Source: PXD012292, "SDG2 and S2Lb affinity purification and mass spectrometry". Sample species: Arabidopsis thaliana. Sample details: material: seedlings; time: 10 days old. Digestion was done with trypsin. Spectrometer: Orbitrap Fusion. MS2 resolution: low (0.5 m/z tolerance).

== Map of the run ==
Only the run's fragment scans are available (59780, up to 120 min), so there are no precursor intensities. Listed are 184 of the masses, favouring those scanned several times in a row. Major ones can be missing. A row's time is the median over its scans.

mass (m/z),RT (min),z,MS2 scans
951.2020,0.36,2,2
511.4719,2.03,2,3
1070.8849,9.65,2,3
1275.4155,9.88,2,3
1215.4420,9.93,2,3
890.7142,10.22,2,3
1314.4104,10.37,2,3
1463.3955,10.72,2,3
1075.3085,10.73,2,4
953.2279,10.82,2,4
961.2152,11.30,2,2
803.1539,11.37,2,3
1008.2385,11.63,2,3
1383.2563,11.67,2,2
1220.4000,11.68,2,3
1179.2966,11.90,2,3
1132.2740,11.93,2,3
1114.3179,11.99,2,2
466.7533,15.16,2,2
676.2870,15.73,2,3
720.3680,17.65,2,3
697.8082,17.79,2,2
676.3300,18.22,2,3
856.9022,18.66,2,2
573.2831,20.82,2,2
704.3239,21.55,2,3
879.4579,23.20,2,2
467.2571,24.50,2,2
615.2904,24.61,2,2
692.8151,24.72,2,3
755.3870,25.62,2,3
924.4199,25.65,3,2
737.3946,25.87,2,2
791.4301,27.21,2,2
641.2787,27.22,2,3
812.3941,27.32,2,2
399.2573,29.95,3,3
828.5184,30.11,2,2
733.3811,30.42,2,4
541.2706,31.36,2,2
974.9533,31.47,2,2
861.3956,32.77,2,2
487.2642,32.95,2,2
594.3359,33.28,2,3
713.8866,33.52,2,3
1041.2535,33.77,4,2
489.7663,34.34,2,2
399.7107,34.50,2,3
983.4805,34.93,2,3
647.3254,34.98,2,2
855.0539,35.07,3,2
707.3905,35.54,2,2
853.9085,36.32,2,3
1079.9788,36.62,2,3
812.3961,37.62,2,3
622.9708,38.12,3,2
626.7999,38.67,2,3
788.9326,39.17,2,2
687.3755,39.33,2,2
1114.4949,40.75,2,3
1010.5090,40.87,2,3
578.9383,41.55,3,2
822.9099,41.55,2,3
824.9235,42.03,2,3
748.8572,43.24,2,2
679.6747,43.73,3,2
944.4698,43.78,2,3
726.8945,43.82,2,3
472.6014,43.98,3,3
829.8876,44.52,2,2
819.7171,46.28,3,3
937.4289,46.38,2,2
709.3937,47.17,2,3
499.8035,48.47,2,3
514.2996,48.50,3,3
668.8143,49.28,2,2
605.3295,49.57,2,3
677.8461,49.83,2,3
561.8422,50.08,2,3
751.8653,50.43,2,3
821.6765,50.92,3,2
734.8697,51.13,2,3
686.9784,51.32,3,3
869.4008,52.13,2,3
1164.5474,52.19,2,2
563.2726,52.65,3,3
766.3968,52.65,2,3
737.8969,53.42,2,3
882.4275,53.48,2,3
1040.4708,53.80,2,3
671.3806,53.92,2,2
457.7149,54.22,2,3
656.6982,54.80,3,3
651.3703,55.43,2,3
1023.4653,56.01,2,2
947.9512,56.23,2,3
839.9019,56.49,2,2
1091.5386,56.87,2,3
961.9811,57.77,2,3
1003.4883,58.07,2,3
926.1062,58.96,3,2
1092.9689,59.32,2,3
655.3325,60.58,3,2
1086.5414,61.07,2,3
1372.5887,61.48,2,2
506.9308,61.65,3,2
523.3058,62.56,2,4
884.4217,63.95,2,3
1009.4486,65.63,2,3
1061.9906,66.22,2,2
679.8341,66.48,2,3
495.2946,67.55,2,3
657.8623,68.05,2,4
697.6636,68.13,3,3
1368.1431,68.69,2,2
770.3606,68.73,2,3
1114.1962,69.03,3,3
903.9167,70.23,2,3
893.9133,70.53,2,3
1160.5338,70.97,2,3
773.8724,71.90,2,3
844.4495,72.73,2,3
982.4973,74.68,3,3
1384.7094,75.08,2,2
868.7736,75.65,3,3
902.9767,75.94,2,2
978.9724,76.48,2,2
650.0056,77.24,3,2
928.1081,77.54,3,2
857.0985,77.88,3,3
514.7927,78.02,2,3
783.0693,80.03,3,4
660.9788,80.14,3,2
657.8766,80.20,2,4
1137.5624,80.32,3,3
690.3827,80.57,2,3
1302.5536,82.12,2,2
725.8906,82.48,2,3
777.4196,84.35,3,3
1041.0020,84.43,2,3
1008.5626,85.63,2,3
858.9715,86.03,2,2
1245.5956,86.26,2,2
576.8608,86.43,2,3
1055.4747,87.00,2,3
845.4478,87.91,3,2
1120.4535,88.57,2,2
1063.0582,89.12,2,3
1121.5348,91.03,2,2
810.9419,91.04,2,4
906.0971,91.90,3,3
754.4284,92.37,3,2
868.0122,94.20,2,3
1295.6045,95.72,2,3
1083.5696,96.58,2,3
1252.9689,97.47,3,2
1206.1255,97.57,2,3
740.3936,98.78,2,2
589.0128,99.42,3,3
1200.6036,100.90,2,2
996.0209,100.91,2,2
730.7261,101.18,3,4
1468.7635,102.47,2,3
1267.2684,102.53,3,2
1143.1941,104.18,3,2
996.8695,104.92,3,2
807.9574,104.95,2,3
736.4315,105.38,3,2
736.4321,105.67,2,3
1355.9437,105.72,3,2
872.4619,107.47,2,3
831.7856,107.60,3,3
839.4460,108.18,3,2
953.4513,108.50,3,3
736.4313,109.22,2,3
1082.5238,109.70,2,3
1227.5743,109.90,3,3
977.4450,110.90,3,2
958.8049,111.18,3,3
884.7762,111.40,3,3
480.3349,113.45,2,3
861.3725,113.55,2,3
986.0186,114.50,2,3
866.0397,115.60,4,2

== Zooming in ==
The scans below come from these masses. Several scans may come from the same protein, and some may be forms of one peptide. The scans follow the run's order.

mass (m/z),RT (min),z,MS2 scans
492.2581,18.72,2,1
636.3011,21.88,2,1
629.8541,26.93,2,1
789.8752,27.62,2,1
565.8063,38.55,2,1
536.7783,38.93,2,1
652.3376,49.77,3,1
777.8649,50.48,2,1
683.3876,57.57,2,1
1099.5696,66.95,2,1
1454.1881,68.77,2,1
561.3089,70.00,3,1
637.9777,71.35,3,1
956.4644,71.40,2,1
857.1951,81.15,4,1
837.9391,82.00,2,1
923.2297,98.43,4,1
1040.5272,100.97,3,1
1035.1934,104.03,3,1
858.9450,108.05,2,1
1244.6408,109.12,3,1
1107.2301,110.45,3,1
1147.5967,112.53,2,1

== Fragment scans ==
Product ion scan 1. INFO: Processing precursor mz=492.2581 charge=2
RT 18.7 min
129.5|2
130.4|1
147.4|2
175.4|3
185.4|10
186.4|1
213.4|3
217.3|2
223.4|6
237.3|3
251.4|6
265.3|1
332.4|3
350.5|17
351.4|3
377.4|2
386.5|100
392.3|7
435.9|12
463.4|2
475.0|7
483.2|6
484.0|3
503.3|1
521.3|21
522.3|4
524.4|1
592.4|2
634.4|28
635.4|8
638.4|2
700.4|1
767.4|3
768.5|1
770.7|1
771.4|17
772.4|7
Best candidate: LVHIEGC(cam)R
Confidence in the match: very high
Source protein: Protein REDUCED CHLOROPLAST COVERAGE 1 (REC1, F4HS99)
Matched peaks: 175.4 [y1], 185.4 [a2], 213.4 [b2], 332.4 [b3-H2O], 350.5 [b3], 351.4 [b3 M+1], 386.5 [y6^2], 392.3 [y3], 435.9 [y7^2], 463.4 [b4], 503.3 [y4-H2O], 521.3 [y4], 522.3 [y4 M+1], 592.4 [b5], 634.4 [y5], 635.4 [y5 M+1], 771.4 [y6], 772.4 [y6 M+1]

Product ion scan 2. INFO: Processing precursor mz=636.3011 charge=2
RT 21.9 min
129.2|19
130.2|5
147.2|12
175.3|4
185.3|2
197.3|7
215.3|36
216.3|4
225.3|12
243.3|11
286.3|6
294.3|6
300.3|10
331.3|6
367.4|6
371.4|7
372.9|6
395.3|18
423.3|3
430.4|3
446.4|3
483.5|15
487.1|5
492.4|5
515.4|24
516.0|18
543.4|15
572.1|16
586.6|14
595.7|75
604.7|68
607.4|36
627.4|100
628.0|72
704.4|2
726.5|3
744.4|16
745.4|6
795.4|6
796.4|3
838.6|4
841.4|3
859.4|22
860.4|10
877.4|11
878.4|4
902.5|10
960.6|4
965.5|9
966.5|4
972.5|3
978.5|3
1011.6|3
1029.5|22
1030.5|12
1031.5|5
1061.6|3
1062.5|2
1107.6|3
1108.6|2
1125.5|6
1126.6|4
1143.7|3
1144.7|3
Best candidate: ELGLDHPDTM(ox)K
Confidence in the match: very high
Source protein: Protein REDUCED CHLOROPLAST COVERAGE 1 (REC1, F4HS99) (or a close relative)
Matched peaks: 129.2 [y1-H2O], 147.2 [y1], 215.3 [a2], 225.3 [b2-H2O], 243.3 [b2], 294.3 [y2], 300.3 [b3], 395.3 [y3 or b4-H2O], 515.4 [y9^2], 572.1 [y10^2], 607.4 [y5], 627.4 [prec-H2O^2], 726.5 [y6-H2O], 744.4 [y6], 745.4 [y6 M+1], 841.4 [y7-H2O], 859.4 [y7], 860.4 [y7 M+1], 877.4 [b8], 878.4 [b8 M+1], 960.6 [b9-H2O], 972.5 [y8], 978.5 [b9], 1011.6 [y9-H2O], 1029.5 [y9], 1030.5 [y9 M+1], 1107.6 [b10-H2O], 1108.6 [b10-H2O M+1]

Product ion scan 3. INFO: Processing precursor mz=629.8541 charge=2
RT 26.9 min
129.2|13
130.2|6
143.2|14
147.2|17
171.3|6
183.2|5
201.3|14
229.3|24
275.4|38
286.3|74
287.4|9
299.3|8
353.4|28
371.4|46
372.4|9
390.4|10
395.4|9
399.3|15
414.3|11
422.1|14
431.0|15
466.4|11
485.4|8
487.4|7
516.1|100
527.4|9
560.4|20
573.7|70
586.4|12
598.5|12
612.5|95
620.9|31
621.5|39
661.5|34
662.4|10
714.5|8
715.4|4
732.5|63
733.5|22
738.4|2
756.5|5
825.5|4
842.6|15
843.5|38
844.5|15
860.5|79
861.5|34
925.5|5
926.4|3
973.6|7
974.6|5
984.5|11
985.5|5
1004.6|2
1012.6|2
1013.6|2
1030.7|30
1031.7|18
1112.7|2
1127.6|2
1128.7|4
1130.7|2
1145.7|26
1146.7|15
Best candidate: IDGIQATGLDKK
Confidence in the match: very high
Source protein: Protein REDUCED CHLOROPLAST COVERAGE 1 (REC1, F4HS99)
Matched peaks: 129.2 [y1-H2O], 147.2 [y1], 201.3 [a2], 229.3 [b2], 275.4 [y2], 286.3 [b3], 371.4 [a4], 390.4 [y3], 399.3 [b4], 431.0 [y8^2], 485.4 [y4-H2O], 487.4 [y9^2], 516.1 [y10^2], 527.4 [b5], 560.4 [y5], 573.7 [y11^2], 598.5 [b6], 620.9 [prec-H2O^2], 661.5 [y6], 662.4 [y6 M+1], 714.5 [y7-H2O], 732.5 [y7], 733.5 [y7 M+1], 738.4 [b8-H2O], 756.5 [b8], 842.6 [y8-H2O], 843.5 [y8-NH3], 844.5 [y8-NH3 M+1], 860.5 [y8], 861.5 [y8 M+1], 973.6 [y9], 974.6 [y9 M+1], 984.5 [b10], 985.5 [b10 M+1], 1012.6 [y10-H2O], 1030.7 [y10], 1031.7 [y10 M+1], 1112.7 [b11], 1127.6 [y11-H2O], 1128.7 [y11-NH3], 1145.7 [y11], 1146.7 [y11 M+1]

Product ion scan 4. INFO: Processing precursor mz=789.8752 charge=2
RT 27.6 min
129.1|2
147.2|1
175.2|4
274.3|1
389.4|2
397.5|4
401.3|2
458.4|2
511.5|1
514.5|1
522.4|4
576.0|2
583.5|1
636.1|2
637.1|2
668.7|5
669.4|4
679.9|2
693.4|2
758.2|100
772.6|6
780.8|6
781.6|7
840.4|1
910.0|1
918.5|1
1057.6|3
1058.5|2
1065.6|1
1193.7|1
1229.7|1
Best candidate: LEGEEIDRDSIM(ox)R
Confidence in the match: very high
Source protein: Protein REDUCED CHLOROPLAST COVERAGE 1 (REC1, F4HS99)
Matched peaks: 175.2 [y1], 397.5 [y6^2], 522.4 [y4], 576.0 [y9^2], 637.1 [y5], 668.7 [y11^2], 780.8 [prec-H2O^2], 1057.6 [b9], 1058.5 [b9 M+1]

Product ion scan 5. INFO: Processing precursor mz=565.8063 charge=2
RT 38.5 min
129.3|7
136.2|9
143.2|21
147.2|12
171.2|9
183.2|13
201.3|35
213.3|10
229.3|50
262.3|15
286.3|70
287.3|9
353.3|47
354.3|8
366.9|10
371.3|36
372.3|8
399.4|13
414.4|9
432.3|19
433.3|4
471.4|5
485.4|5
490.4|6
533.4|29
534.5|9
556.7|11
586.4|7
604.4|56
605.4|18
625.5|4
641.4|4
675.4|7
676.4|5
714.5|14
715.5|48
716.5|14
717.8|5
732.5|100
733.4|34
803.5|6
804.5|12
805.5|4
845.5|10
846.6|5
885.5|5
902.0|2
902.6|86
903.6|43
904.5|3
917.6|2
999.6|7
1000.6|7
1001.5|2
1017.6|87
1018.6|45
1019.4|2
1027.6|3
Relative to scan 3, the neutral mass is about 128.10 Da lighter. The peaks in common include scan 3's b2, b3, b4 and y1. Moved by the same mass: scan 3's y3 to 262.3 (y2 here), y5 to 432.3 (y4 here), y6 to 533.4 (y5 here), y7 to 604.4 (y6 here), y8 to 732.5 (y7 here).
Best candidate: IDGIQATGLDK
Confidence in the match: very high
Source protein: Protein REDUCED CHLOROPLAST COVERAGE 1 (REC1, F4HS99)
Matched peaks: 129.3 [y1-H2O], 147.2 [y1], 201.3 [a2], 229.3 [b2], 262.3 [y2], 286.3 [b3], 366.9 [y7^2], 371.3 [a4], 399.4 [b4], 414.4 [y4-H2O or y8-H2O^2], 432.3 [y4], 433.3 [y4 M+1], 533.4 [y5], 534.5 [y5 M+1], 556.7 [prec-H2O^2], 586.4 [y6-H2O], 604.4 [y6], 605.4 [y6 M+1], 714.5 [y7-H2O], 715.5 [y7-NH3], 716.5 [y7-NH3 M+1], 732.5 [y7], 733.4 [y7 M+1], 845.5 [y8], 846.6 [y8 M+1], 885.5 [y9-NH3], 902.6 [y9], 903.6 [y9 M+1], 999.6 [y10-H2O], 1017.6 [y10], 1018.6 [y10 M+1]

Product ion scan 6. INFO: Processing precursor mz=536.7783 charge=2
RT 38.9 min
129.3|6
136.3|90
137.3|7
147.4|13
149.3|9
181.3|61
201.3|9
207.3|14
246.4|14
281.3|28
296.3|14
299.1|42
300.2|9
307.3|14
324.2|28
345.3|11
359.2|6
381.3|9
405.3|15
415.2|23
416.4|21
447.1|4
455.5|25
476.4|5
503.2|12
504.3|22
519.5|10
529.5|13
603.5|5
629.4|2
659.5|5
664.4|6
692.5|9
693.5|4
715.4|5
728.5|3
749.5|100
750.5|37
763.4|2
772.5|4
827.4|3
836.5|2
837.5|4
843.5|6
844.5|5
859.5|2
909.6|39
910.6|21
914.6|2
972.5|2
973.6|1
Best candidate: YC(cam)GYIAVVK
Confidence in the match: very high
Source protein: Protein REDUCED CHLOROPLAST COVERAGE 1 (REC1, F4HS99)
Matched peaks: 129.3 [y1-H2O], 147.4 [y1], 246.4 [y2], 296.3 [a2], 324.2 [b2], 345.3 [y3], 381.3 [b3], 416.4 [y4], 455.5 [y8^2], 529.5 [y5], 629.4 [a5], 692.5 [y6], 693.5 [y6 M+1], 728.5 [b6], 749.5 [y7], 750.5 [y7 M+1], 827.4 [b7], 909.6 [y8], 910.6 [y8 M+1]

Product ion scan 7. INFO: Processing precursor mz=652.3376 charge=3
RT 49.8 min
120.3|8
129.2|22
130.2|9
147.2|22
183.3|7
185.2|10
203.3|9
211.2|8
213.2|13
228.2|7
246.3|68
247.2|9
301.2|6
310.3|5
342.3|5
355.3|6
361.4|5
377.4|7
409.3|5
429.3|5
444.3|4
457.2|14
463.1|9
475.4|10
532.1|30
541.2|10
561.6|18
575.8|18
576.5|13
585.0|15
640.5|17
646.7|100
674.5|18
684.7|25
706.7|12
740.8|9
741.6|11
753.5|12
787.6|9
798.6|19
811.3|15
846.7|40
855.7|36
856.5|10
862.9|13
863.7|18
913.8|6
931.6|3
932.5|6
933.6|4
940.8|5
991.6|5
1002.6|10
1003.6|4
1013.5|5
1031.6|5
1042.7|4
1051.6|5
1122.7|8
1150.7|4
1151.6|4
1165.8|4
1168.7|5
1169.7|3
Best candidate: ETEDIAKEDHLLSIDVK
Confidence in the match: very high
Source protein: Protein REDUCED CHLOROPLAST COVERAGE 1 (REC1, F4HS99)
Matched peaks: 129.2 [y1-H2O], 147.2 [y1], 203.3 [a2], 213.2 [b2-H2O], 228.2 [y2-H2O], 246.3 [y2], 342.3 [b3-H2O], 361.4 [y3], 457.2 [b4-H2O or y4-NH3], 463.1 [y8^2], 475.4 [b4], 561.6 [y5], 585.0 [y10^2 or b10^2], 646.7 [prec-H2O^3], 674.5 [y6], 684.7 [y12^2], 787.6 [y7 or b7], 846.7 [b15-H2O^2], 855.7 [b15^2], 862.9 [y15^2], 913.8 [y16^2], 1013.5 [b9-H2O], 1031.6 [b9]

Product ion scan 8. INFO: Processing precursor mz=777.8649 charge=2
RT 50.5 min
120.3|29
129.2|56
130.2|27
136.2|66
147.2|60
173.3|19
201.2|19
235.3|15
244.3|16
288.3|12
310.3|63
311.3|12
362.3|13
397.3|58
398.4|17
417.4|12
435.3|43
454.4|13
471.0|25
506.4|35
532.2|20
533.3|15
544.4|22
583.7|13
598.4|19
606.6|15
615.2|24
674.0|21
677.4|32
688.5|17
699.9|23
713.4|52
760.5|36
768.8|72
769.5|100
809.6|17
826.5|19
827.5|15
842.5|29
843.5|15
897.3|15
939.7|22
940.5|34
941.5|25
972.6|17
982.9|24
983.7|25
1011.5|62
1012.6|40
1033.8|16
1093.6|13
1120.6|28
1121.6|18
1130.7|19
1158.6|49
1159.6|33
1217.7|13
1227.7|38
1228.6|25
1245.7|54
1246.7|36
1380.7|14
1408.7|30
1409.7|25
Best candidate: RYDYDLNAFSYK
Confidence in the match: very high
Source protein: Protein REDUCED CHLOROPLAST COVERAGE 1 (REC1, F4HS99)
Matched peaks: 120.3 [imm F], 129.2 [a1], 136.2 [imm Y], 147.2 [y1], 310.3 [y2], 397.3 [y3], 398.4 [y3 M+1], 417.4 [b3-H2O], 435.3 [b3], 506.4 [b8^2], 544.4 [y4], 598.4 [b4], 699.9 [y11^2], 713.4 [b5], 768.8 [prec-H2O^2], 826.5 [b6], 842.5 [y7], 843.5 [y7 M+1], 940.5 [b7], 941.5 [b7 M+1], 1011.5 [b8], 1012.6 [b8 M+1], 1120.6 [y9], 1121.6 [y9 M+1], 1158.6 [b9], 1159.6 [b9 M+1], 1217.7 [y10-H2O or a10], 1227.7 [b10-H2O], 1245.7 [b10], 1246.7 [b10 M+1], 1380.7 [y11-H2O or a11], 1408.7 [b11], 1409.7 [b11 M+1]

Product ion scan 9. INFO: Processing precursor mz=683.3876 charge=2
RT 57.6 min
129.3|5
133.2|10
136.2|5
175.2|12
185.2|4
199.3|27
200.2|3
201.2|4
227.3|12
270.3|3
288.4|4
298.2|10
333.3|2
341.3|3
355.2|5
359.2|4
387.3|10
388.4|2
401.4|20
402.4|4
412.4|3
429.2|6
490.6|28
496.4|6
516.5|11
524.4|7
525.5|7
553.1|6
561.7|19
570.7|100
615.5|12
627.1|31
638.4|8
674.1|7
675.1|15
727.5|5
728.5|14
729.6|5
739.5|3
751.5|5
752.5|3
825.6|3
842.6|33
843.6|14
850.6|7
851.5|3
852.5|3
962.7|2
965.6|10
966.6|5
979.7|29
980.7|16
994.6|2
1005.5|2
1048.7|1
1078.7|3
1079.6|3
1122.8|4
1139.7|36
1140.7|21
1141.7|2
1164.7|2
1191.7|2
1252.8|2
Best candidate: IIC(cam)HNLVDLLR
Confidence in the match: very high
Source protein: Protein REDUCED CHLOROPLAST COVERAGE 1 (REC1, F4HS99)
Matched peaks: 175.2 [y1], 199.3 [a2], 227.3 [b2], 270.3 [y2-H2O], 288.4 [y2], 387.3 [b3], 388.4 [b3 M+1], 401.4 [y3], 402.4 [y3 M+1], 490.6 [y8^2], 496.4 [a4], 516.5 [y4], 524.4 [b4], 570.7 [y9^2], 615.5 [y5], 627.1 [y10^2], 638.4 [b5], 728.5 [y6], 729.6 [y6 M+1], 751.5 [b6], 825.6 [y7-NH3], 842.6 [y7], 843.6 [y7 M+1], 850.6 [b7], 851.5 [b7 M+1], 962.7 [y8-NH3], 965.6 [b8], 966.6 [b8 M+1], 979.7 [y8], 980.7 [y8 M+1], 1078.7 [b9], 1122.8 [y9-NH3], 1139.7 [y9], 1140.7 [y9 M+1], 1191.7 [b10], 1252.8 [y10]

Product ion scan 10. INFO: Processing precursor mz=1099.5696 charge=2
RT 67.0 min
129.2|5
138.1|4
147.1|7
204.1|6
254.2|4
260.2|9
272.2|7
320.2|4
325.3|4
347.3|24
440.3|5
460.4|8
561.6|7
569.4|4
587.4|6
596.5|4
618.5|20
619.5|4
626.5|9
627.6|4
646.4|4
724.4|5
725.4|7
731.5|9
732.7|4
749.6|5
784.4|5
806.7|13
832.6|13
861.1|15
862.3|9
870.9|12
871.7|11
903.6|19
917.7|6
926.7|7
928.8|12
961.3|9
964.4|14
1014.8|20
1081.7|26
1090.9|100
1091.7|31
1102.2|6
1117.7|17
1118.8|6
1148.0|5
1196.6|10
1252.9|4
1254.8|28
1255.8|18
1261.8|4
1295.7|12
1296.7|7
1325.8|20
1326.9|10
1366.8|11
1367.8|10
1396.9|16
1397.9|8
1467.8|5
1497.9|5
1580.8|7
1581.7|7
Best candidate: GLTADENTAAHDVATLGTISLK
Confidence in the match: very high
Source protein: Protein REDUCED CHLOROPLAST COVERAGE 1 (REC1, F4HS99)
Matched peaks: 129.2 [y1-H2O], 147.1 [y1], 254.2 [b3-H2O], 260.2 [y2], 272.2 [b3], 325.3 [b4-H2O], 347.3 [y3], 440.3 [b5-H2O], 460.4 [y4], 561.6 [y5], 569.4 [b6-H2O], 587.4 [b6], 618.5 [y6], 619.5 [y6 M+1], 731.5 [y7], 749.6 [y15^2], 784.4 [b8-H2O], 806.7 [y16^2], 832.6 [y8], 870.9 [y17^2], 903.6 [y9], 928.8 [y18^2], 964.4 [y19^2], 1014.8 [y20^2], 1081.7 [b11], 1090.9 [prec-H2O^2], 1117.7 [y11], 1118.8 [y11 M+1], 1196.6 [b12], 1254.8 [y12], 1255.8 [y12 M+1], 1295.7 [b13], 1296.7 [b13 M+1], 1325.8 [y13], 1326.9 [y13 M+1], 1366.8 [b14], 1367.8 [b14 M+1], 1396.9 [y14], 1397.9 [y14 M+1], 1467.8 [b15], 1497.9 [y15], 1580.8 [b16], 1581.7 [b16 M+1]

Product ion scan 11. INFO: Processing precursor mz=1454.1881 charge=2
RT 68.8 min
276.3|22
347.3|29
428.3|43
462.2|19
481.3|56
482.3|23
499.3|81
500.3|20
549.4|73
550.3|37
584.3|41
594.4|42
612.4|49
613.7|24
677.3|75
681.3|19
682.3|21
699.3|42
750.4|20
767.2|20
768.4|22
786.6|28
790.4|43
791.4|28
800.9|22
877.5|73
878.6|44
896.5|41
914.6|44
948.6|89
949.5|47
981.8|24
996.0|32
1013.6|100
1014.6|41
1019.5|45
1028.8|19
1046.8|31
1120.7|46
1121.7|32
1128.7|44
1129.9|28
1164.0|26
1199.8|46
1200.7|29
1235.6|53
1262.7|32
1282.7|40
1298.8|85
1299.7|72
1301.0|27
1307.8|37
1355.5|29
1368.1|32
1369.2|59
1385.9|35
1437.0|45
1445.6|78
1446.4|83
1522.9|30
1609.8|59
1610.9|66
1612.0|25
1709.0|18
Best candidate: TPQTALSSQVDAVSSEADTAASLQSDAEK
Confidence in the match: very high
Source protein: Protein REDUCED CHLOROPLAST COVERAGE 1 (REC1, F4HS99)
Matched peaks: 276.3 [y2], 347.3 [y3], 428.3 [b4], 462.2 [y4], 481.3 [b5-H2O], 499.3 [b5], 500.3 [b5 M+1], 549.4 [y5], 594.4 [b6-H2O], 612.4 [b6], 677.3 [y6], 681.3 [b7-H2O], 682.3 [b7-NH3], 699.3 [b7], 768.4 [b8-H2O], 786.6 [b8], 790.4 [y7], 791.4 [y7 M+1], 877.5 [y8], 878.6 [y8 M+1], 896.5 [b9-H2O], 914.6 [b9], 948.6 [y9], 949.5 [y9 M+1], 1013.6 [b10], 1014.6 [b10 M+1], 1019.5 [y10], 1120.7 [y11], 1121.7 [y11 M+1], 1128.7 [b11], 1199.8 [b12], 1200.7 [b12 M+1], 1235.6 [y12], 1298.8 [b13], 1299.7 [b13 M+1], 1355.5 [y27^2], 1445.6 [prec-H2O^2], 1522.9 [y15], 1609.8 [y16], 1610.9 [y16 M+1], 1709.0 [y17]

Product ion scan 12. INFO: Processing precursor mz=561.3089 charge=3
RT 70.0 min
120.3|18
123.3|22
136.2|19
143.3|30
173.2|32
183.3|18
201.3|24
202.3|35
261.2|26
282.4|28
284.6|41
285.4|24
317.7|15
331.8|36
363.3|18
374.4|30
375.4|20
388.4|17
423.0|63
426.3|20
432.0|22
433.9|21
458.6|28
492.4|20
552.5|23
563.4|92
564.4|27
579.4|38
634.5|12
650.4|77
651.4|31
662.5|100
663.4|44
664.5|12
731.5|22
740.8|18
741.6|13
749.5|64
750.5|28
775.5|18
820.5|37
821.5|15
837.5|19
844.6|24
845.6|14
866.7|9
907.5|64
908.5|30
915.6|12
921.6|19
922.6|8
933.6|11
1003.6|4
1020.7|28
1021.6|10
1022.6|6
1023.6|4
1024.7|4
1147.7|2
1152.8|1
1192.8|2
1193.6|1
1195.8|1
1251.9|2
Best candidate: HILQAVISAVATDTDK
Confidence in the match: very high
Source protein: Protein REDUCED CHLOROPLAST COVERAGE 1 (REC1, F4HS99)
Matched peaks: 282.4 [b5^2], 331.8 [b6^2], 363.3 [y3], 388.4 [b7^2], 423.0 [b8-H2O^2], 432.0 [b8^2], 458.6 [b9-H2O^2], 492.4 [b4], 552.5 [b11^2], 563.4 [b5], 564.4 [b5 M+1], 579.4 [y5], 634.5 [a6], 650.4 [y6], 651.4 [y6 M+1], 662.5 [b6], 663.4 [b6 M+1], 731.5 [y7-H2O], 749.5 [y7], 750.5 [y7 M+1], 775.5 [b7], 820.5 [y8], 821.5 [y8 M+1], 844.6 [b8-H2O], 845.6 [b8-H2O M+1], 907.5 [y9], 908.5 [y9 M+1], 915.6 [b9-H2O], 933.6 [b9], 1003.6 [y10-NH3], 1020.7 [y10], 1021.6 [y10 M+1]

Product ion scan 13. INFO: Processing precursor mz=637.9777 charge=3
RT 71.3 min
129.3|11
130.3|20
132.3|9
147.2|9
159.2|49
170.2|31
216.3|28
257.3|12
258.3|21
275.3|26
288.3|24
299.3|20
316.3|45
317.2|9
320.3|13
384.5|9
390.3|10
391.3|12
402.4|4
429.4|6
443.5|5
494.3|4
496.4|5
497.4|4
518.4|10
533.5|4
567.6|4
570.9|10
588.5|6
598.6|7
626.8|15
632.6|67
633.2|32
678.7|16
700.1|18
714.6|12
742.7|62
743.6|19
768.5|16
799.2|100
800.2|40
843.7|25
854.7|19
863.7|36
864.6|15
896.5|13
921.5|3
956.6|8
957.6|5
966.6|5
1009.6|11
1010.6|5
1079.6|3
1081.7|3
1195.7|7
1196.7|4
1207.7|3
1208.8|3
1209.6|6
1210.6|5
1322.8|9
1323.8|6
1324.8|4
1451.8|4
Best candidate: WELGAC(cam)WIQHLQDQK
Confidence in the match: very high
Source protein: Protein REDUCED CHLOROPLAST COVERAGE 1 (REC1, F4HS99)
Matched peaks: 129.3 [y1-H2O or y2-H2O^2], 130.3 [y1-NH3], 147.2 [y1], 159.2 [imm W], 257.3 [y2-H2O], 258.3 [y2-NH3], 275.3 [y2], 288.3 [a2], 316.3 [b2], 390.3 [y3], 429.4 [b3], 443.5 [b7-H2O^2], 496.4 [y8-H2O^2], 518.4 [y4], 598.6 [y9^2], 678.7 [y10^2], 742.7 [y12^2], 768.5 [y6], 799.2 [y13^2], 854.7 [y14-H2O^2], 863.7 [y14^2], 896.5 [y7], 1009.6 [y8], 1010.6 [y8 M+1], 1195.7 [y9], 1196.7 [y9 M+1]

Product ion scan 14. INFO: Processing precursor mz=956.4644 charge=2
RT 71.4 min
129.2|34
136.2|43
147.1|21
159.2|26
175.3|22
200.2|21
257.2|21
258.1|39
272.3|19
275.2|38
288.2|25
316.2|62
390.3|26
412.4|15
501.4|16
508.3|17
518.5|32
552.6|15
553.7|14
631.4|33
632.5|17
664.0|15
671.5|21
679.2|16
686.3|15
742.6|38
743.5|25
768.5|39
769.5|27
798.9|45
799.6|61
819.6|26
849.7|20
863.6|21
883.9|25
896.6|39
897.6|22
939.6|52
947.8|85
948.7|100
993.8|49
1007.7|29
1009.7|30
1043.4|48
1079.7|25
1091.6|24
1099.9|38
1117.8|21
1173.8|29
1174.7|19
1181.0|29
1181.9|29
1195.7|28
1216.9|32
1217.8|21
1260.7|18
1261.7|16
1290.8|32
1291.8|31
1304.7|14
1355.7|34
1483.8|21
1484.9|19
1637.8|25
The same neutral mass as scan 13, at another charge and at about the same time. Shared peaks include scan 13's y4, y6, y7, y8, y9, y12^2, y13^2 and y14^2.
Best candidate: WELGAC(cam)WIQHLQDQK
Confidence in the match: very high
Source protein: Protein REDUCED CHLOROPLAST COVERAGE 1 (REC1, F4HS99)
Matched peaks: 129.2 [y1-H2O], 147.1 [y1], 257.2 [y2-H2O], 275.2 [y2], 288.2 [a2], 316.2 [b2], 390.3 [y3], 501.4 [y4-NH3], 518.5 [y4], 631.4 [y5], 632.5 [y5 M+1], 742.6 [y12^2], 768.5 [y6], 798.9 [y13^2], 819.6 [b13^2], 863.6 [y14^2], 896.6 [y7], 897.6 [y7 M+1], 947.8 [prec-H2O^2], 1009.7 [y8], 1195.7 [y9], 1355.7 [y10], 1483.8 [y12], 1484.9 [y12 M+1], 1637.8 [b13]

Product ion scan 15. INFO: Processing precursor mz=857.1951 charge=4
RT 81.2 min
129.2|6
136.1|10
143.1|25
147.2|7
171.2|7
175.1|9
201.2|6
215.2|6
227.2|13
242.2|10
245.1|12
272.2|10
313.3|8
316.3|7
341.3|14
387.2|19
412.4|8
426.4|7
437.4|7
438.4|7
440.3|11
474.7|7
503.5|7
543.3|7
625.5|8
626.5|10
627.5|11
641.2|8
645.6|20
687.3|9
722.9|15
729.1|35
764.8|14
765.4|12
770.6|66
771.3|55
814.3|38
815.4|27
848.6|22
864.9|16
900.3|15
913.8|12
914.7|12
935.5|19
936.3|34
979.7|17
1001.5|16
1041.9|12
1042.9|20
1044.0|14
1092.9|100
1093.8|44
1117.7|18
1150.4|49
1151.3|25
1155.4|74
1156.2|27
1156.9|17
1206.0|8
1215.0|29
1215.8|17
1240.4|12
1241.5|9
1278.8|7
Best candidate: VAAALNM(ox)M(ox)LGIPENVAATPHNPWNVHPLIFR
Confidence in the match: very high
Source protein: Protein REDUCED CHLOROPLAST COVERAGE 1 (REC1, F4HS99)
Matched peaks: 143.1 [a2], 171.2 [b2], 175.1 [y1], 242.2 [b3], 313.3 [b4], 426.4 [b5], 627.5 [y5-H2O], 645.6 [y5], 687.3 [b7], 765.4 [y12^2 or y6-NH3], 814.3 [y13^2 or b16^2], 864.9 [y14^2 or y23^3], 900.3 [y15^2], 935.5 [y16^2], 1117.7 [b11], 1155.4 [y20^2], 1240.4 [y22^2], 1278.8 [y10]

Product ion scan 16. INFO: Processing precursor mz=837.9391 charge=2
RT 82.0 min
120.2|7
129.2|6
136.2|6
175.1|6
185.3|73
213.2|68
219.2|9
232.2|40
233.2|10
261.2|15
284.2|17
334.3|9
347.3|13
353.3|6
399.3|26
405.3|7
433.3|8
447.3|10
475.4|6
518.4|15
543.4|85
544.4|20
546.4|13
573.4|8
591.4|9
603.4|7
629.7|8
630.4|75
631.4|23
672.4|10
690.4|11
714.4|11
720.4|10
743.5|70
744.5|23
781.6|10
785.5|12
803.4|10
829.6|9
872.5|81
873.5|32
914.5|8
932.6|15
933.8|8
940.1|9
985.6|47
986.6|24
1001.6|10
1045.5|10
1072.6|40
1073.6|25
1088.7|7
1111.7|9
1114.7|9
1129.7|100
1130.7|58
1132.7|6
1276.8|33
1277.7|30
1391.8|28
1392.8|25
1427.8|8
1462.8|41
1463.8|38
Best candidate: LVADFGSLELSPVDGR
Confidence in the match: very high
Source protein: Protein REDUCED CHLOROPLAST COVERAGE 1 (REC1, F4HS99) (or a close relative)
Matched peaks: 120.2 [imm F], 175.1 [y1], 185.3 [a2], 213.2 [b2], 232.2 [y2], 284.2 [b3], 347.3 [y3], 399.3 [b4], 518.4 [a5], 543.4 [y5], 544.4 [y5 M+1], 546.4 [b5], 603.4 [b6], 630.4 [y6], 631.4 [y6 M+1], 672.4 [b7-H2O], 690.4 [b7], 743.5 [y7], 744.5 [y7 M+1], 781.6 [y15^2], 785.5 [b8-H2O], 803.4 [b8], 872.5 [y8], 873.5 [y8 M+1], 914.5 [b9-H2O], 932.6 [b9], 985.6 [y9], 986.6 [y9 M+1], 1072.6 [y10], 1073.6 [y10 M+1], 1111.7 [y11-H2O], 1114.7 [b11-H2O], 1129.7 [y11], 1130.7 [y11 M+1], 1132.7 [b11], 1276.8 [y12], 1277.7 [y12 M+1], 1391.8 [y13], 1392.8 [y13 M+1], 1462.8 [y14], 1463.8 [y14 M+1]

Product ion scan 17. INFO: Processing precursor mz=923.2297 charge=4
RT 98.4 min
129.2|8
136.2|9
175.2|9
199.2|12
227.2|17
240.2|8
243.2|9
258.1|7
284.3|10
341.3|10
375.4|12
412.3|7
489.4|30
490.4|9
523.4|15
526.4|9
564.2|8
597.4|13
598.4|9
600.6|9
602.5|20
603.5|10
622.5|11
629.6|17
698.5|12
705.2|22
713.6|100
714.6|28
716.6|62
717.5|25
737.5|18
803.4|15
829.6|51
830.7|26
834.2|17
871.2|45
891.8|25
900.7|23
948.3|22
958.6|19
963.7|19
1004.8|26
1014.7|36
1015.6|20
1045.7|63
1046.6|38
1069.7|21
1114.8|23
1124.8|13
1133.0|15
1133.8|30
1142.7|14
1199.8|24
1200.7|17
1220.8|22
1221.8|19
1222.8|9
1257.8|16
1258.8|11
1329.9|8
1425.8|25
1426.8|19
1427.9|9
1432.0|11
Best candidate: LEKESEELSPPSQIVDLLEQPEGGANALNINSLR
Confidence in the match: very high
Source protein: Protein REDUCED CHLOROPLAST COVERAGE 1 (REC1, F4HS99)
Matched peaks: 175.2 [y1], 243.2 [b2], 375.4 [y3], 489.4 [y4], 490.4 [y4 M+1], 523.4 [b9^2], 600.6 [y12^2], 602.5 [y5], 698.5 [b6-H2O or y6-H2O], 713.6 [y14^2], 716.6 [y6], 717.5 [y6 M+1], 829.6 [y7], 830.7 [y7 M+1], 834.2 [b15^2], 891.8 [b16^2], 900.7 [y8], 948.3 [b17^2], 958.6 [b8], 1004.8 [b18^2], 1014.7 [y9], 1015.6 [y9 M+1], 1045.7 [b9], 1046.6 [b9 M+1], 1142.7 [y11], 1199.8 [y12], 1200.7 [y12 M+1], 1329.9 [b25-H2O^2], 1425.8 [y14]

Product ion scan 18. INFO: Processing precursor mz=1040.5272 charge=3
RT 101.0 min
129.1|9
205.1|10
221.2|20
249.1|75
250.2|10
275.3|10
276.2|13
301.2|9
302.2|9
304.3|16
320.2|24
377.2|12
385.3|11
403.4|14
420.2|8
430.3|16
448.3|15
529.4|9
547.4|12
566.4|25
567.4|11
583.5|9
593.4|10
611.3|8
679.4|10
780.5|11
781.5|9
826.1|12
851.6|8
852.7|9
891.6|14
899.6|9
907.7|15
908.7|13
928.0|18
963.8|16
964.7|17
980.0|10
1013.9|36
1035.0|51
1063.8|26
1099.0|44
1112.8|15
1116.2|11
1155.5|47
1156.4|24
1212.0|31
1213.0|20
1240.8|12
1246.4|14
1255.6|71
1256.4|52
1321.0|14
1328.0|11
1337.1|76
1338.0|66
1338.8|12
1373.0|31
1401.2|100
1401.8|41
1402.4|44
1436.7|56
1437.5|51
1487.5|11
Best candidate: M(ox)TAGAYSLLAVVLYHTGDFNQATIYQQK
Confidence in the match: very high
Source protein: Protein REDUCED CHLOROPLAST COVERAGE 1 (REC1, F4HS99) (or a close relative)
Matched peaks: 129.1 [y1-H2O], 221.2 [a2], 249.1 [b2], 275.3 [y2], 302.2 [b3-H2O], 320.2 [b3], 377.2 [b4], 385.3 [y3-H2O], 403.4 [y3], 420.2 [a5], 430.3 [b5-H2O], 448.3 [b5], 547.4 [y9^2], 566.4 [y4], 567.4 [y4 M+1], 593.4 [b6-H2O], 611.3 [b6], 679.4 [y5], 780.5 [y6], 826.1 [y14^2], 851.6 [y7], 891.6 [y23^3], 907.7 [y15^2], 1013.9 [y17^2 or b19^2], 1099.0 [y19^2], 1155.5 [y20^2], 1212.0 [y21^2], 1240.8 [y10], 1246.4 [y22-H2O^2], 1255.6 [y22^2], 1337.1 [y23^2], 1401.2 [y25^2], 1436.7 [y26^2], 1487.5 [b27^2]

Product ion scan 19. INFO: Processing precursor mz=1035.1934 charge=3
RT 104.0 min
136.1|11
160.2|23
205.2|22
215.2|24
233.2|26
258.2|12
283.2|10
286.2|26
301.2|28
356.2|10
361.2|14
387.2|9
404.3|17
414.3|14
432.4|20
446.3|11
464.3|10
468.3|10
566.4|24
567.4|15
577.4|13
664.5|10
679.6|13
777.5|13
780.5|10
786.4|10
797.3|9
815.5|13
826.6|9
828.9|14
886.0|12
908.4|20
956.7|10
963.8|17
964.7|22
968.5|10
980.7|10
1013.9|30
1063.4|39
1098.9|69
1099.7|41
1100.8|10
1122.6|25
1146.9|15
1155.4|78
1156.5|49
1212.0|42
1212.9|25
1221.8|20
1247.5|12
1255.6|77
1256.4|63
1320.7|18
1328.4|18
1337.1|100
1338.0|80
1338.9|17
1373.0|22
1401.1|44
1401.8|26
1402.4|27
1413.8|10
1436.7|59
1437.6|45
Against scan 18, this peptide measures about 16.00 Da lighter. Shared peaks include scan 18's y5, y6, y19^2, y20^2, y21^2, y22^2, y23^2 and y25^2. Shifted by that mass: that scan's b2 to 233.2, b4 to 361.2, b5 to 432.4.
Best candidate: MTAGAYSLLAVVLYHTGDFNQATIYQQK
Confidence in the match: very high
Source protein: Protein REDUCED CHLOROPLAST COVERAGE 1 (REC1, F4HS99) (or a close relative)
Matched peaks: 136.1 [imm Y], 205.2 [a2], 215.2 [b2-H2O], 233.2 [b2], 258.2 [y2-NH3], 286.2 [b3-H2O], 361.2 [b4], 432.4 [b5], 566.4 [y4], 679.6 [y5], 777.5 [b8-H2O], 780.5 [y6], 908.4 [b9], 963.8 [y16^2], 1013.9 [y17^2], 1063.4 [y18^2 or b20^2], 1098.9 [y19^2], 1155.4 [y20^2], 1212.0 [y21^2], 1255.6 [y22^2], 1337.1 [y23^2], 1401.1 [y25^2]

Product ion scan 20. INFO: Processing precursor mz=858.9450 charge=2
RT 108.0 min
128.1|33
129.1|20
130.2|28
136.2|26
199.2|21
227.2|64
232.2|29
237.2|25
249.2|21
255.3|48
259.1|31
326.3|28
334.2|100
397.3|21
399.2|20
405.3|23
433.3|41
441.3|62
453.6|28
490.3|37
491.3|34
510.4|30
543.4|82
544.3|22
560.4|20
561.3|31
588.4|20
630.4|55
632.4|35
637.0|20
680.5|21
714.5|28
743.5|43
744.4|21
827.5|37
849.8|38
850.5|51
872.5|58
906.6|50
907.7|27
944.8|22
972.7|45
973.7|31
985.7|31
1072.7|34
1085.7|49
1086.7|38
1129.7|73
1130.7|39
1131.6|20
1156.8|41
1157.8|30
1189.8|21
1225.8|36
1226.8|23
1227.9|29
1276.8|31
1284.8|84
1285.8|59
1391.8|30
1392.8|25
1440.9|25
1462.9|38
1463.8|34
Against scan 16, this peptide measures about 42.01 Da heavier. Recurring here: scan 16's y7, y8, y9, y10, y11, y12, y13 and y14. Shifted by that mass: scan 16's b2 to 255.3, b3 to 326.3, b4 to 441.3, b5 to 588.4.
Best candidate: (ac)-LVADFGSLELSPVDGR
Confidence in the match: moderate
Source protein: Protein REDUCED CHLOROPLAST COVERAGE 1 (REC1, F4HS99) (or a close relative), if the peptide is right
Matched peaks: 128.1 [a1], 227.2 [a2], 232.2 [y2], 237.2 [b2-H2O], 255.3 [b2], 326.3 [b3], 441.3 [b4], 543.4 [y5], 544.3 [y5 M+1], 560.4 [a5], 588.4 [b5], 630.4 [y6], 714.5 [b7-H2O], 743.5 [y7], 744.4 [y7 M+1], 827.5 [b8-H2O], 849.8 [prec-H2O^2], 872.5 [y8], 985.7 [y9], 1072.7 [y10], 1129.7 [y11], 1130.7 [y11 M+1], 1276.8 [y12], 1391.8 [y13], 1392.8 [y13 M+1], 1462.9 [y14], 1463.8 [y14 M+1]

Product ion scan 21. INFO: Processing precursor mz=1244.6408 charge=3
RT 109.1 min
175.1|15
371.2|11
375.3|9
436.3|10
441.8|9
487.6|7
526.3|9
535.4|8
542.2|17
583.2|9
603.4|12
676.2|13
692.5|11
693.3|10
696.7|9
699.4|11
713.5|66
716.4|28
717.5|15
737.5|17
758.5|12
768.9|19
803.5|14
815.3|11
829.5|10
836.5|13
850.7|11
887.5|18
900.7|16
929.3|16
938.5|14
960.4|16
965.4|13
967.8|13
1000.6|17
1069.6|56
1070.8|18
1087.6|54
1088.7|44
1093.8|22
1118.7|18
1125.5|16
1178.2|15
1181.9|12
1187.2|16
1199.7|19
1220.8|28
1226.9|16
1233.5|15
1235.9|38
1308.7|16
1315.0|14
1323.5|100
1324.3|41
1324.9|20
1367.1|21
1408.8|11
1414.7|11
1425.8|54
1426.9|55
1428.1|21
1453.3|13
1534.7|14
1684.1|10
Best candidate: (ac)-LEKESEELSPPSQIVDLLEQPEGGANALNINSLR
Confidence in the match: very low
Source protein: Protein REDUCED CHLOROPLAST COVERAGE 1 (REC1, F4HS99), if the peptide is right
Matched peaks: 175.1 [y1], 375.3 [y3], 535.4 [b9-H2O^2], 542.2 [b4], 699.4 [y6-NH3], 713.5 [y14^2], 716.4 [y6], 717.5 [y6 M+1], 758.5 [b6], 829.5 [y7], 887.5 [b7], 900.7 [y8], 1000.6 [b8], 1069.6 [b9-H2O], 1087.6 [b9], 1088.7 [b9 M+1], 1118.7 [y21^2], 1199.7 [y12], 1323.5 [y25^2], 1367.1 [y26^2], 1408.8 [y14-NH3], 1425.8 [y14], 1426.9 [y14 M+1]

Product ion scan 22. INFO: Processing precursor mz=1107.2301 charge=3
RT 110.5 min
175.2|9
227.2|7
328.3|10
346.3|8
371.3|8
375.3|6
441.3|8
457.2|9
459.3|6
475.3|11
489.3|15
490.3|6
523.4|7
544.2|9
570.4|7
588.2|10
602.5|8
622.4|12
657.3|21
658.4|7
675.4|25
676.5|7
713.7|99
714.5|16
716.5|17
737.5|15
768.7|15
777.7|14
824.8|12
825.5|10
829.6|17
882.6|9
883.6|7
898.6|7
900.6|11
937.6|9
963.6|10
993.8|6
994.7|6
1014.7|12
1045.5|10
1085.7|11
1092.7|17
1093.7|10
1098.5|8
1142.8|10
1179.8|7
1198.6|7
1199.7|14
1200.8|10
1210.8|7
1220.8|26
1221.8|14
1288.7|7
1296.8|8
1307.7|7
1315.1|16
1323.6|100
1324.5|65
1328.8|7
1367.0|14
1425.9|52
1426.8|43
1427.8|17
Relative to scan 17, the neutral mass is about 370.22 Da lighter. Recurring here: scan 17's y6, y7, y8, y9, y11, y12, y14 and y14^2. Moved by the same mass: scan 17's b8 to 588.2 (b5 here), b9 to 675.4 (b6 here).
Best candidate: ESEELSPPSQIVDLLEQPEGGANALNINSLR
Confidence in the match: very high
Source protein: Protein REDUCED CHLOROPLAST COVERAGE 1 (REC1, F4HS99)
Matched peaks: 175.2 [y1], 328.3 [b3-H2O], 346.3 [b3], 375.3 [y3], 457.2 [b4-H2O], 475.3 [b4], 489.3 [y4], 490.3 [y4 M+1], 570.4 [b5-H2O], 588.2 [b5], 602.5 [y5], 657.3 [b6-H2O], 658.4 [b6-H2O M+1], 675.4 [b6], 676.5 [b6 M+1], 713.7 [y14^2], 716.5 [y6], 777.7 [y15^2], 829.6 [y7], 882.6 [y8-H2O], 898.6 [y17^2], 900.6 [y8], 1014.7 [y9], 1085.7 [y10], 1142.8 [y11], 1179.8 [b11-H2O], 1199.7 [y12], 1200.8 [y12 M+1], 1210.8 [b23^2], 1296.8 [b12], 1323.6 [y25^2], 1328.8 [y13], 1367.0 [y26^2], 1425.9 [y14], 1426.8 [y14 M+1]

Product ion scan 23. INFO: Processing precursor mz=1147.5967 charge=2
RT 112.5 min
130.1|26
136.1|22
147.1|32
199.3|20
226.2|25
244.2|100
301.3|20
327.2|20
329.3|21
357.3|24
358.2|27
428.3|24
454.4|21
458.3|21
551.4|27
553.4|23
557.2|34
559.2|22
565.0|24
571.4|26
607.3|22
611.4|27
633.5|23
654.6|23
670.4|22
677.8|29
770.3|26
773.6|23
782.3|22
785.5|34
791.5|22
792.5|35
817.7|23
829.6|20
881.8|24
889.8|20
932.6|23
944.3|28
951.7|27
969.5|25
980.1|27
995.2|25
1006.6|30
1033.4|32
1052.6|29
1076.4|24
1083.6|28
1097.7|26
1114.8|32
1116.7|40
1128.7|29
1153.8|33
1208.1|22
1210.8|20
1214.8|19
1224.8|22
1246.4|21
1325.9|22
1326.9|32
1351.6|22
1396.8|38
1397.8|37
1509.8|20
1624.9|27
Best candidate: SLQELVDLAQNYYTEVAIPK
Confidence in the match: very high
Source protein: Protein REDUCED CHLOROPLAST COVERAGE 1 (REC1, F4HS99)
Matched peaks: 130.1 [y1-NH3], 136.1 [imm Y], 147.1 [y1], 226.2 [y2-H2O], 244.2 [y2], 301.3 [a3], 329.3 [b3], 357.3 [y3], 428.3 [y4], 458.3 [b4], 553.4 [b5-H2O], 571.4 [b5], 654.6 [y11-H2O^2], 670.4 [b6], 785.5 [b7], 951.7 [b9-H2O], 969.5 [b9], 1083.6 [y9], 1097.7 [b10], 1396.8 [y12], 1397.8 [y12 M+1], 1509.8 [y13], 1624.9 [y14]

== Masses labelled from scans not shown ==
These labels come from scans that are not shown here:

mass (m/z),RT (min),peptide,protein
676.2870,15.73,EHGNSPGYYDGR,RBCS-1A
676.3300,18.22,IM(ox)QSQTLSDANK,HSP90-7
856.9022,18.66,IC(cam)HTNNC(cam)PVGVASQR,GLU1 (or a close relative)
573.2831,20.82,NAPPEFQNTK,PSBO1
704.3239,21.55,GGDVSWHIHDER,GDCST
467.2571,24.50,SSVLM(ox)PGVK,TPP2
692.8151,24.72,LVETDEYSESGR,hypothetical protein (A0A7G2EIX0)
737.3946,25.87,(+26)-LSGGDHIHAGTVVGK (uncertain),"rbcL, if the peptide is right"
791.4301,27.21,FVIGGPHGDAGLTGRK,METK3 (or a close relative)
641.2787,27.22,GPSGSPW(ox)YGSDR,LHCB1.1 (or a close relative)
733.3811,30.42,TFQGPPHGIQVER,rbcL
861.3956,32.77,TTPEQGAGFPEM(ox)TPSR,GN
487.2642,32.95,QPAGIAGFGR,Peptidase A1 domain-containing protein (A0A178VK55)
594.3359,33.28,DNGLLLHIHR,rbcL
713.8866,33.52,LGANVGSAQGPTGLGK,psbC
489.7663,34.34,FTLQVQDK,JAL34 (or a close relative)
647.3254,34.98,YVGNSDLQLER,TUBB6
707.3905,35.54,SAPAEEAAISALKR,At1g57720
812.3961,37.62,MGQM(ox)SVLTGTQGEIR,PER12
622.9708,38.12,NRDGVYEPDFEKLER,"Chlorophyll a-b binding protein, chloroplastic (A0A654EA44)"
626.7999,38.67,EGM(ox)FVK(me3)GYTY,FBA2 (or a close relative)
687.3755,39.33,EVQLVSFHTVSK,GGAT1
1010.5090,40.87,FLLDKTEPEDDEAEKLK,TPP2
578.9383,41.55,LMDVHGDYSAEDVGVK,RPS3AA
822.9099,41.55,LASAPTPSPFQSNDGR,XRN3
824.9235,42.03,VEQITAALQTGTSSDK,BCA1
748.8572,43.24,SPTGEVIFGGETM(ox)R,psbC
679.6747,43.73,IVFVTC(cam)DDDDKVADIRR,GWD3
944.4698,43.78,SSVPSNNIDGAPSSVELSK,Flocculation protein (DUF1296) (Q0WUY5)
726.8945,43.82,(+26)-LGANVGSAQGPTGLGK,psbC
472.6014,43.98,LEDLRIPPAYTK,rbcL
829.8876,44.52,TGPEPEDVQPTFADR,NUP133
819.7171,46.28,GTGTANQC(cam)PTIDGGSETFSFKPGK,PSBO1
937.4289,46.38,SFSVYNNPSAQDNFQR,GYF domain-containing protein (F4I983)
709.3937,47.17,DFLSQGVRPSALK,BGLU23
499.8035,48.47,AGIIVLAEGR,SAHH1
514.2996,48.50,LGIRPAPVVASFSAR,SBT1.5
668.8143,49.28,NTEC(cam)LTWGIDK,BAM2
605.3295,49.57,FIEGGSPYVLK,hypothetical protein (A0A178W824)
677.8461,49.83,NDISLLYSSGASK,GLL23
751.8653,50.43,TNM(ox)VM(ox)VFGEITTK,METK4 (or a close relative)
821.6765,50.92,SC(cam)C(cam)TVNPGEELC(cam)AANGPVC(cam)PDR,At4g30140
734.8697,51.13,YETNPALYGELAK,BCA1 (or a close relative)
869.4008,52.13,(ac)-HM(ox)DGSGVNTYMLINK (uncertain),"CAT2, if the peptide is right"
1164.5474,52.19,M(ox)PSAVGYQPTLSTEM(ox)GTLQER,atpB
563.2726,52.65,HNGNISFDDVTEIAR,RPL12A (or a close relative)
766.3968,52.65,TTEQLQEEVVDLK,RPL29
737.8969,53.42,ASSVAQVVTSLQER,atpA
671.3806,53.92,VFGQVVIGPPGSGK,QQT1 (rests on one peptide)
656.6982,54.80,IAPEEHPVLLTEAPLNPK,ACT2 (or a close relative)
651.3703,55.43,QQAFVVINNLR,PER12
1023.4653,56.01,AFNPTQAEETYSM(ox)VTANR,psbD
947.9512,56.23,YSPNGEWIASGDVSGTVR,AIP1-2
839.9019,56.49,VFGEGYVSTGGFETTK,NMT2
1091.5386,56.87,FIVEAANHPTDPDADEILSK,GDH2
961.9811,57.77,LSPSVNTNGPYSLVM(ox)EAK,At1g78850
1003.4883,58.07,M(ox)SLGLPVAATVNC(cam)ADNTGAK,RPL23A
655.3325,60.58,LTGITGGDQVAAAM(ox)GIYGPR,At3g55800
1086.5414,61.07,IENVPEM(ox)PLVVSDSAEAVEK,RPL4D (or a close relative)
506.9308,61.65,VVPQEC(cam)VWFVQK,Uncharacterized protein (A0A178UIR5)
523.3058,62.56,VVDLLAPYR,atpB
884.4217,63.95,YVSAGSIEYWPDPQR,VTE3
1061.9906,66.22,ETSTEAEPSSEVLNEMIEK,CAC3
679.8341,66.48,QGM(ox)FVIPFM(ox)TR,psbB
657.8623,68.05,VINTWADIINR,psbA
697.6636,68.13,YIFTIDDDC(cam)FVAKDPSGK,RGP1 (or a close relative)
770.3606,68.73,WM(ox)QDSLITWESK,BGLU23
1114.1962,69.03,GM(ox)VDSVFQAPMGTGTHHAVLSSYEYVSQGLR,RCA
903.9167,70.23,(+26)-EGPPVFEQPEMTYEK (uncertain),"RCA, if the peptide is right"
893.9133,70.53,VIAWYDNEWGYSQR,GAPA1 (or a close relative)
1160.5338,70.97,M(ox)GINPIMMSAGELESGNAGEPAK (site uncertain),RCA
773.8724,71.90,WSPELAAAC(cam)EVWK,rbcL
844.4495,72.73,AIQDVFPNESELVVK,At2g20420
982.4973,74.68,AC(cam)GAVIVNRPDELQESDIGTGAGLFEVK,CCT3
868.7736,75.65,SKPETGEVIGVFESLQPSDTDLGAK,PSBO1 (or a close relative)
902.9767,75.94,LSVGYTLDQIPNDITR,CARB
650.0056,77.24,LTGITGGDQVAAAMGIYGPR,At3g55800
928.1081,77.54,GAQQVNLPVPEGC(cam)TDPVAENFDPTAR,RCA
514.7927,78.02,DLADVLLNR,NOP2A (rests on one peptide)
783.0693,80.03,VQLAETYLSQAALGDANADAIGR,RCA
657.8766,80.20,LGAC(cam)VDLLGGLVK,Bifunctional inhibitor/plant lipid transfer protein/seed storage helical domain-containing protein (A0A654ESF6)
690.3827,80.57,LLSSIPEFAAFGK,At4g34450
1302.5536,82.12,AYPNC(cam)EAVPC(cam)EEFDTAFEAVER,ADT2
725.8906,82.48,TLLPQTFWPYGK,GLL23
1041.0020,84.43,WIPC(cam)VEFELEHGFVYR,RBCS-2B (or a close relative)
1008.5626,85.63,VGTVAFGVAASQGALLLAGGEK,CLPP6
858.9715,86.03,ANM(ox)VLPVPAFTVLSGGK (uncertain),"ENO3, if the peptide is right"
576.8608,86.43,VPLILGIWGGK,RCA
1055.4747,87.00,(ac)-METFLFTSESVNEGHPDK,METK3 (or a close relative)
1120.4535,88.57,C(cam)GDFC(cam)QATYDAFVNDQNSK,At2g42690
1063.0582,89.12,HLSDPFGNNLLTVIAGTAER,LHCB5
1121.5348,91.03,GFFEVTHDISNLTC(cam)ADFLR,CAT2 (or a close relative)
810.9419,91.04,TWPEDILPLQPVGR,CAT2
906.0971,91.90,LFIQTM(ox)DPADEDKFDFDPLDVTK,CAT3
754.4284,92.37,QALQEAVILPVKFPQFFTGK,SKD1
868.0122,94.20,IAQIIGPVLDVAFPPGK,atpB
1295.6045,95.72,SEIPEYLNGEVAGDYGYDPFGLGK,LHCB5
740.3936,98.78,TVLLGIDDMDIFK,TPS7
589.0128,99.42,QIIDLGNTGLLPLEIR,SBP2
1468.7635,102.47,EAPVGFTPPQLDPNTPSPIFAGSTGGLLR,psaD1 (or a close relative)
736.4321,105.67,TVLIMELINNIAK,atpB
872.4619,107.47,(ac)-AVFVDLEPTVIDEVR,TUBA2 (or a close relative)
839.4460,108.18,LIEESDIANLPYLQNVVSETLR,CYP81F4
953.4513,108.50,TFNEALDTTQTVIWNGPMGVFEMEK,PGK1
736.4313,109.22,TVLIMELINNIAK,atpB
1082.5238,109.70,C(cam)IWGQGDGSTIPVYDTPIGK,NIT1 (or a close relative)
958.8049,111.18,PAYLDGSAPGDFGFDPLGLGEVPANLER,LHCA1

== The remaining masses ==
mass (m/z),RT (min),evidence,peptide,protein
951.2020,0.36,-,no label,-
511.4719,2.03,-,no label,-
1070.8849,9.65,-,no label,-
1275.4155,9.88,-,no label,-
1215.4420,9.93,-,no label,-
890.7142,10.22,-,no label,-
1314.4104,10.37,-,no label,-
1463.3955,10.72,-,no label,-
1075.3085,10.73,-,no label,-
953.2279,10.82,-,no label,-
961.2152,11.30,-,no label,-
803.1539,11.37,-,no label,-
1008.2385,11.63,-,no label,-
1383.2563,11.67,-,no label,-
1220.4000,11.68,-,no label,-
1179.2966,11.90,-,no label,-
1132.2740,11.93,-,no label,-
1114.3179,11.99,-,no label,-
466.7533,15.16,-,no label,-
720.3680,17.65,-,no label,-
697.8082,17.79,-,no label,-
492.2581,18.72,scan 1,LVHIEGC(cam)R,REC1
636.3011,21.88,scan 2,ELGLDHPDTM(ox)K,REC1 (or a close relative)
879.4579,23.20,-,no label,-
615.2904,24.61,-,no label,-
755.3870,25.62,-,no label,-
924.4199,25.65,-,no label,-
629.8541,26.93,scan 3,IDGIQATGLDKK,REC1
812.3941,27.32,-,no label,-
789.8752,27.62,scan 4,LEGEEIDRDSIM(ox)R,REC1
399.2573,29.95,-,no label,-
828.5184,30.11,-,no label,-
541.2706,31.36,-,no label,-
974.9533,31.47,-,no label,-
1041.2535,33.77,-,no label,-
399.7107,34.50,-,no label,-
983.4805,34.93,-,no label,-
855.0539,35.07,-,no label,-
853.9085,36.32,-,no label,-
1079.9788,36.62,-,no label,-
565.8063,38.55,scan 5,IDGIQATGLDK,REC1
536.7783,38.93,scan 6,YC(cam)GYIAVVK,REC1
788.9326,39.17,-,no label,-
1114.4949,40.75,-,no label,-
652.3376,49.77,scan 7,ETEDIAKEDHLLSIDVK,REC1
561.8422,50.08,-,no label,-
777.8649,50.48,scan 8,RYDYDLNAFSYK,REC1
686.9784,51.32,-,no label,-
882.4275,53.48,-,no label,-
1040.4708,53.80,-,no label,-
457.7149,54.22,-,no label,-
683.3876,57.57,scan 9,IIC(cam)HNLVDLLR,REC1
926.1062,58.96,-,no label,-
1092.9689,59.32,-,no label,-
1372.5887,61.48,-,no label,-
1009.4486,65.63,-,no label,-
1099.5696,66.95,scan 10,GLTADENTAAHDVATLGTISLK,REC1
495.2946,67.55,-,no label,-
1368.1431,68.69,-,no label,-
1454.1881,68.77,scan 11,TPQTALSSQVDAVSSEADTAASLQSDAEK,REC1
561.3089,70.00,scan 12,HILQAVISAVATDTDK,REC1
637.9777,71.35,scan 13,WELGAC(cam)WIQHLQDQK,REC1
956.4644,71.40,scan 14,WELGAC(cam)WIQHLQDQK,REC1
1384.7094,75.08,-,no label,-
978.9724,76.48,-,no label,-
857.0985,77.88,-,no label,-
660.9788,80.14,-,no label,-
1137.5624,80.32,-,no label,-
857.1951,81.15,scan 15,VAAALNM(ox)M(ox)LGIPENVAATPHNPWNVHPLIFR,REC1
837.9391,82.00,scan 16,LVADFGSLELSPVDGR,REC1 (or a close relative)
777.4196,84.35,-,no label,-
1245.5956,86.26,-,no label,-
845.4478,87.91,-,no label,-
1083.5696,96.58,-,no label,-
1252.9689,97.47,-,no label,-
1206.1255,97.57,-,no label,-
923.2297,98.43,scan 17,LEKESEELSPPSQIVDLLEQPEGGANALNINSLR,REC1
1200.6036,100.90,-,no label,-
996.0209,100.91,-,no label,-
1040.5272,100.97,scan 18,M(ox)TAGAYSLLAVVLYHTGDFNQATIYQQK,REC1 (or a close relative)
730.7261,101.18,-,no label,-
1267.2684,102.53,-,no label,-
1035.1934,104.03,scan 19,MTAGAYSLLAVVLYHTGDFNQATIYQQK,REC1 (or a close relative)
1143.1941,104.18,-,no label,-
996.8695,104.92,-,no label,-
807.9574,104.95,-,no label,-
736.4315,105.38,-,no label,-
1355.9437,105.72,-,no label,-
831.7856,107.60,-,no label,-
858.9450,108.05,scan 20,(ac)-LVADFGSLELSPVDGR (uncertain),"REC1 (or a close relative), if the peptide is right"
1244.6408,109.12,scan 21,(ac)-LEKESEELSPPSQIVDLLEQPEGGANALNINSLR (only a guess),"REC1, if the peptide is right"
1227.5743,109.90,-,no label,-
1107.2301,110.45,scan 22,ESEELSPPSQIVDLLEQPEGGANALNINSLR,REC1
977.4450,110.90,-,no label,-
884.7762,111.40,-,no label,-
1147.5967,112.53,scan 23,SLQELVDLAQNYYTEVAIPK,REC1
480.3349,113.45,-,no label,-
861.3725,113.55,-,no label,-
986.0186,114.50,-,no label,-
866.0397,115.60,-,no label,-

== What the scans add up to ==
- Scans 1, 2, 3, 4, 5, 6, 7, 8, 9, 10, 11, 12, 13, 14, 15, 16, 17, 18, 19, 22 and 23: 19 peptides of Protein REDUCED CHLOROPLAST COVERAGE 1 (REC1, F4HS99). These scans cover residues 200-216, 222-229, 240-250, 414-425, 435-499, 539-566, 609-637, 669-704, 748-763, 768-798, 807-818, 920-947 and 955-965 of its 1797 residues. 3 of the peptides could also come from a close relative. Scans 20 and 21 may belong here too.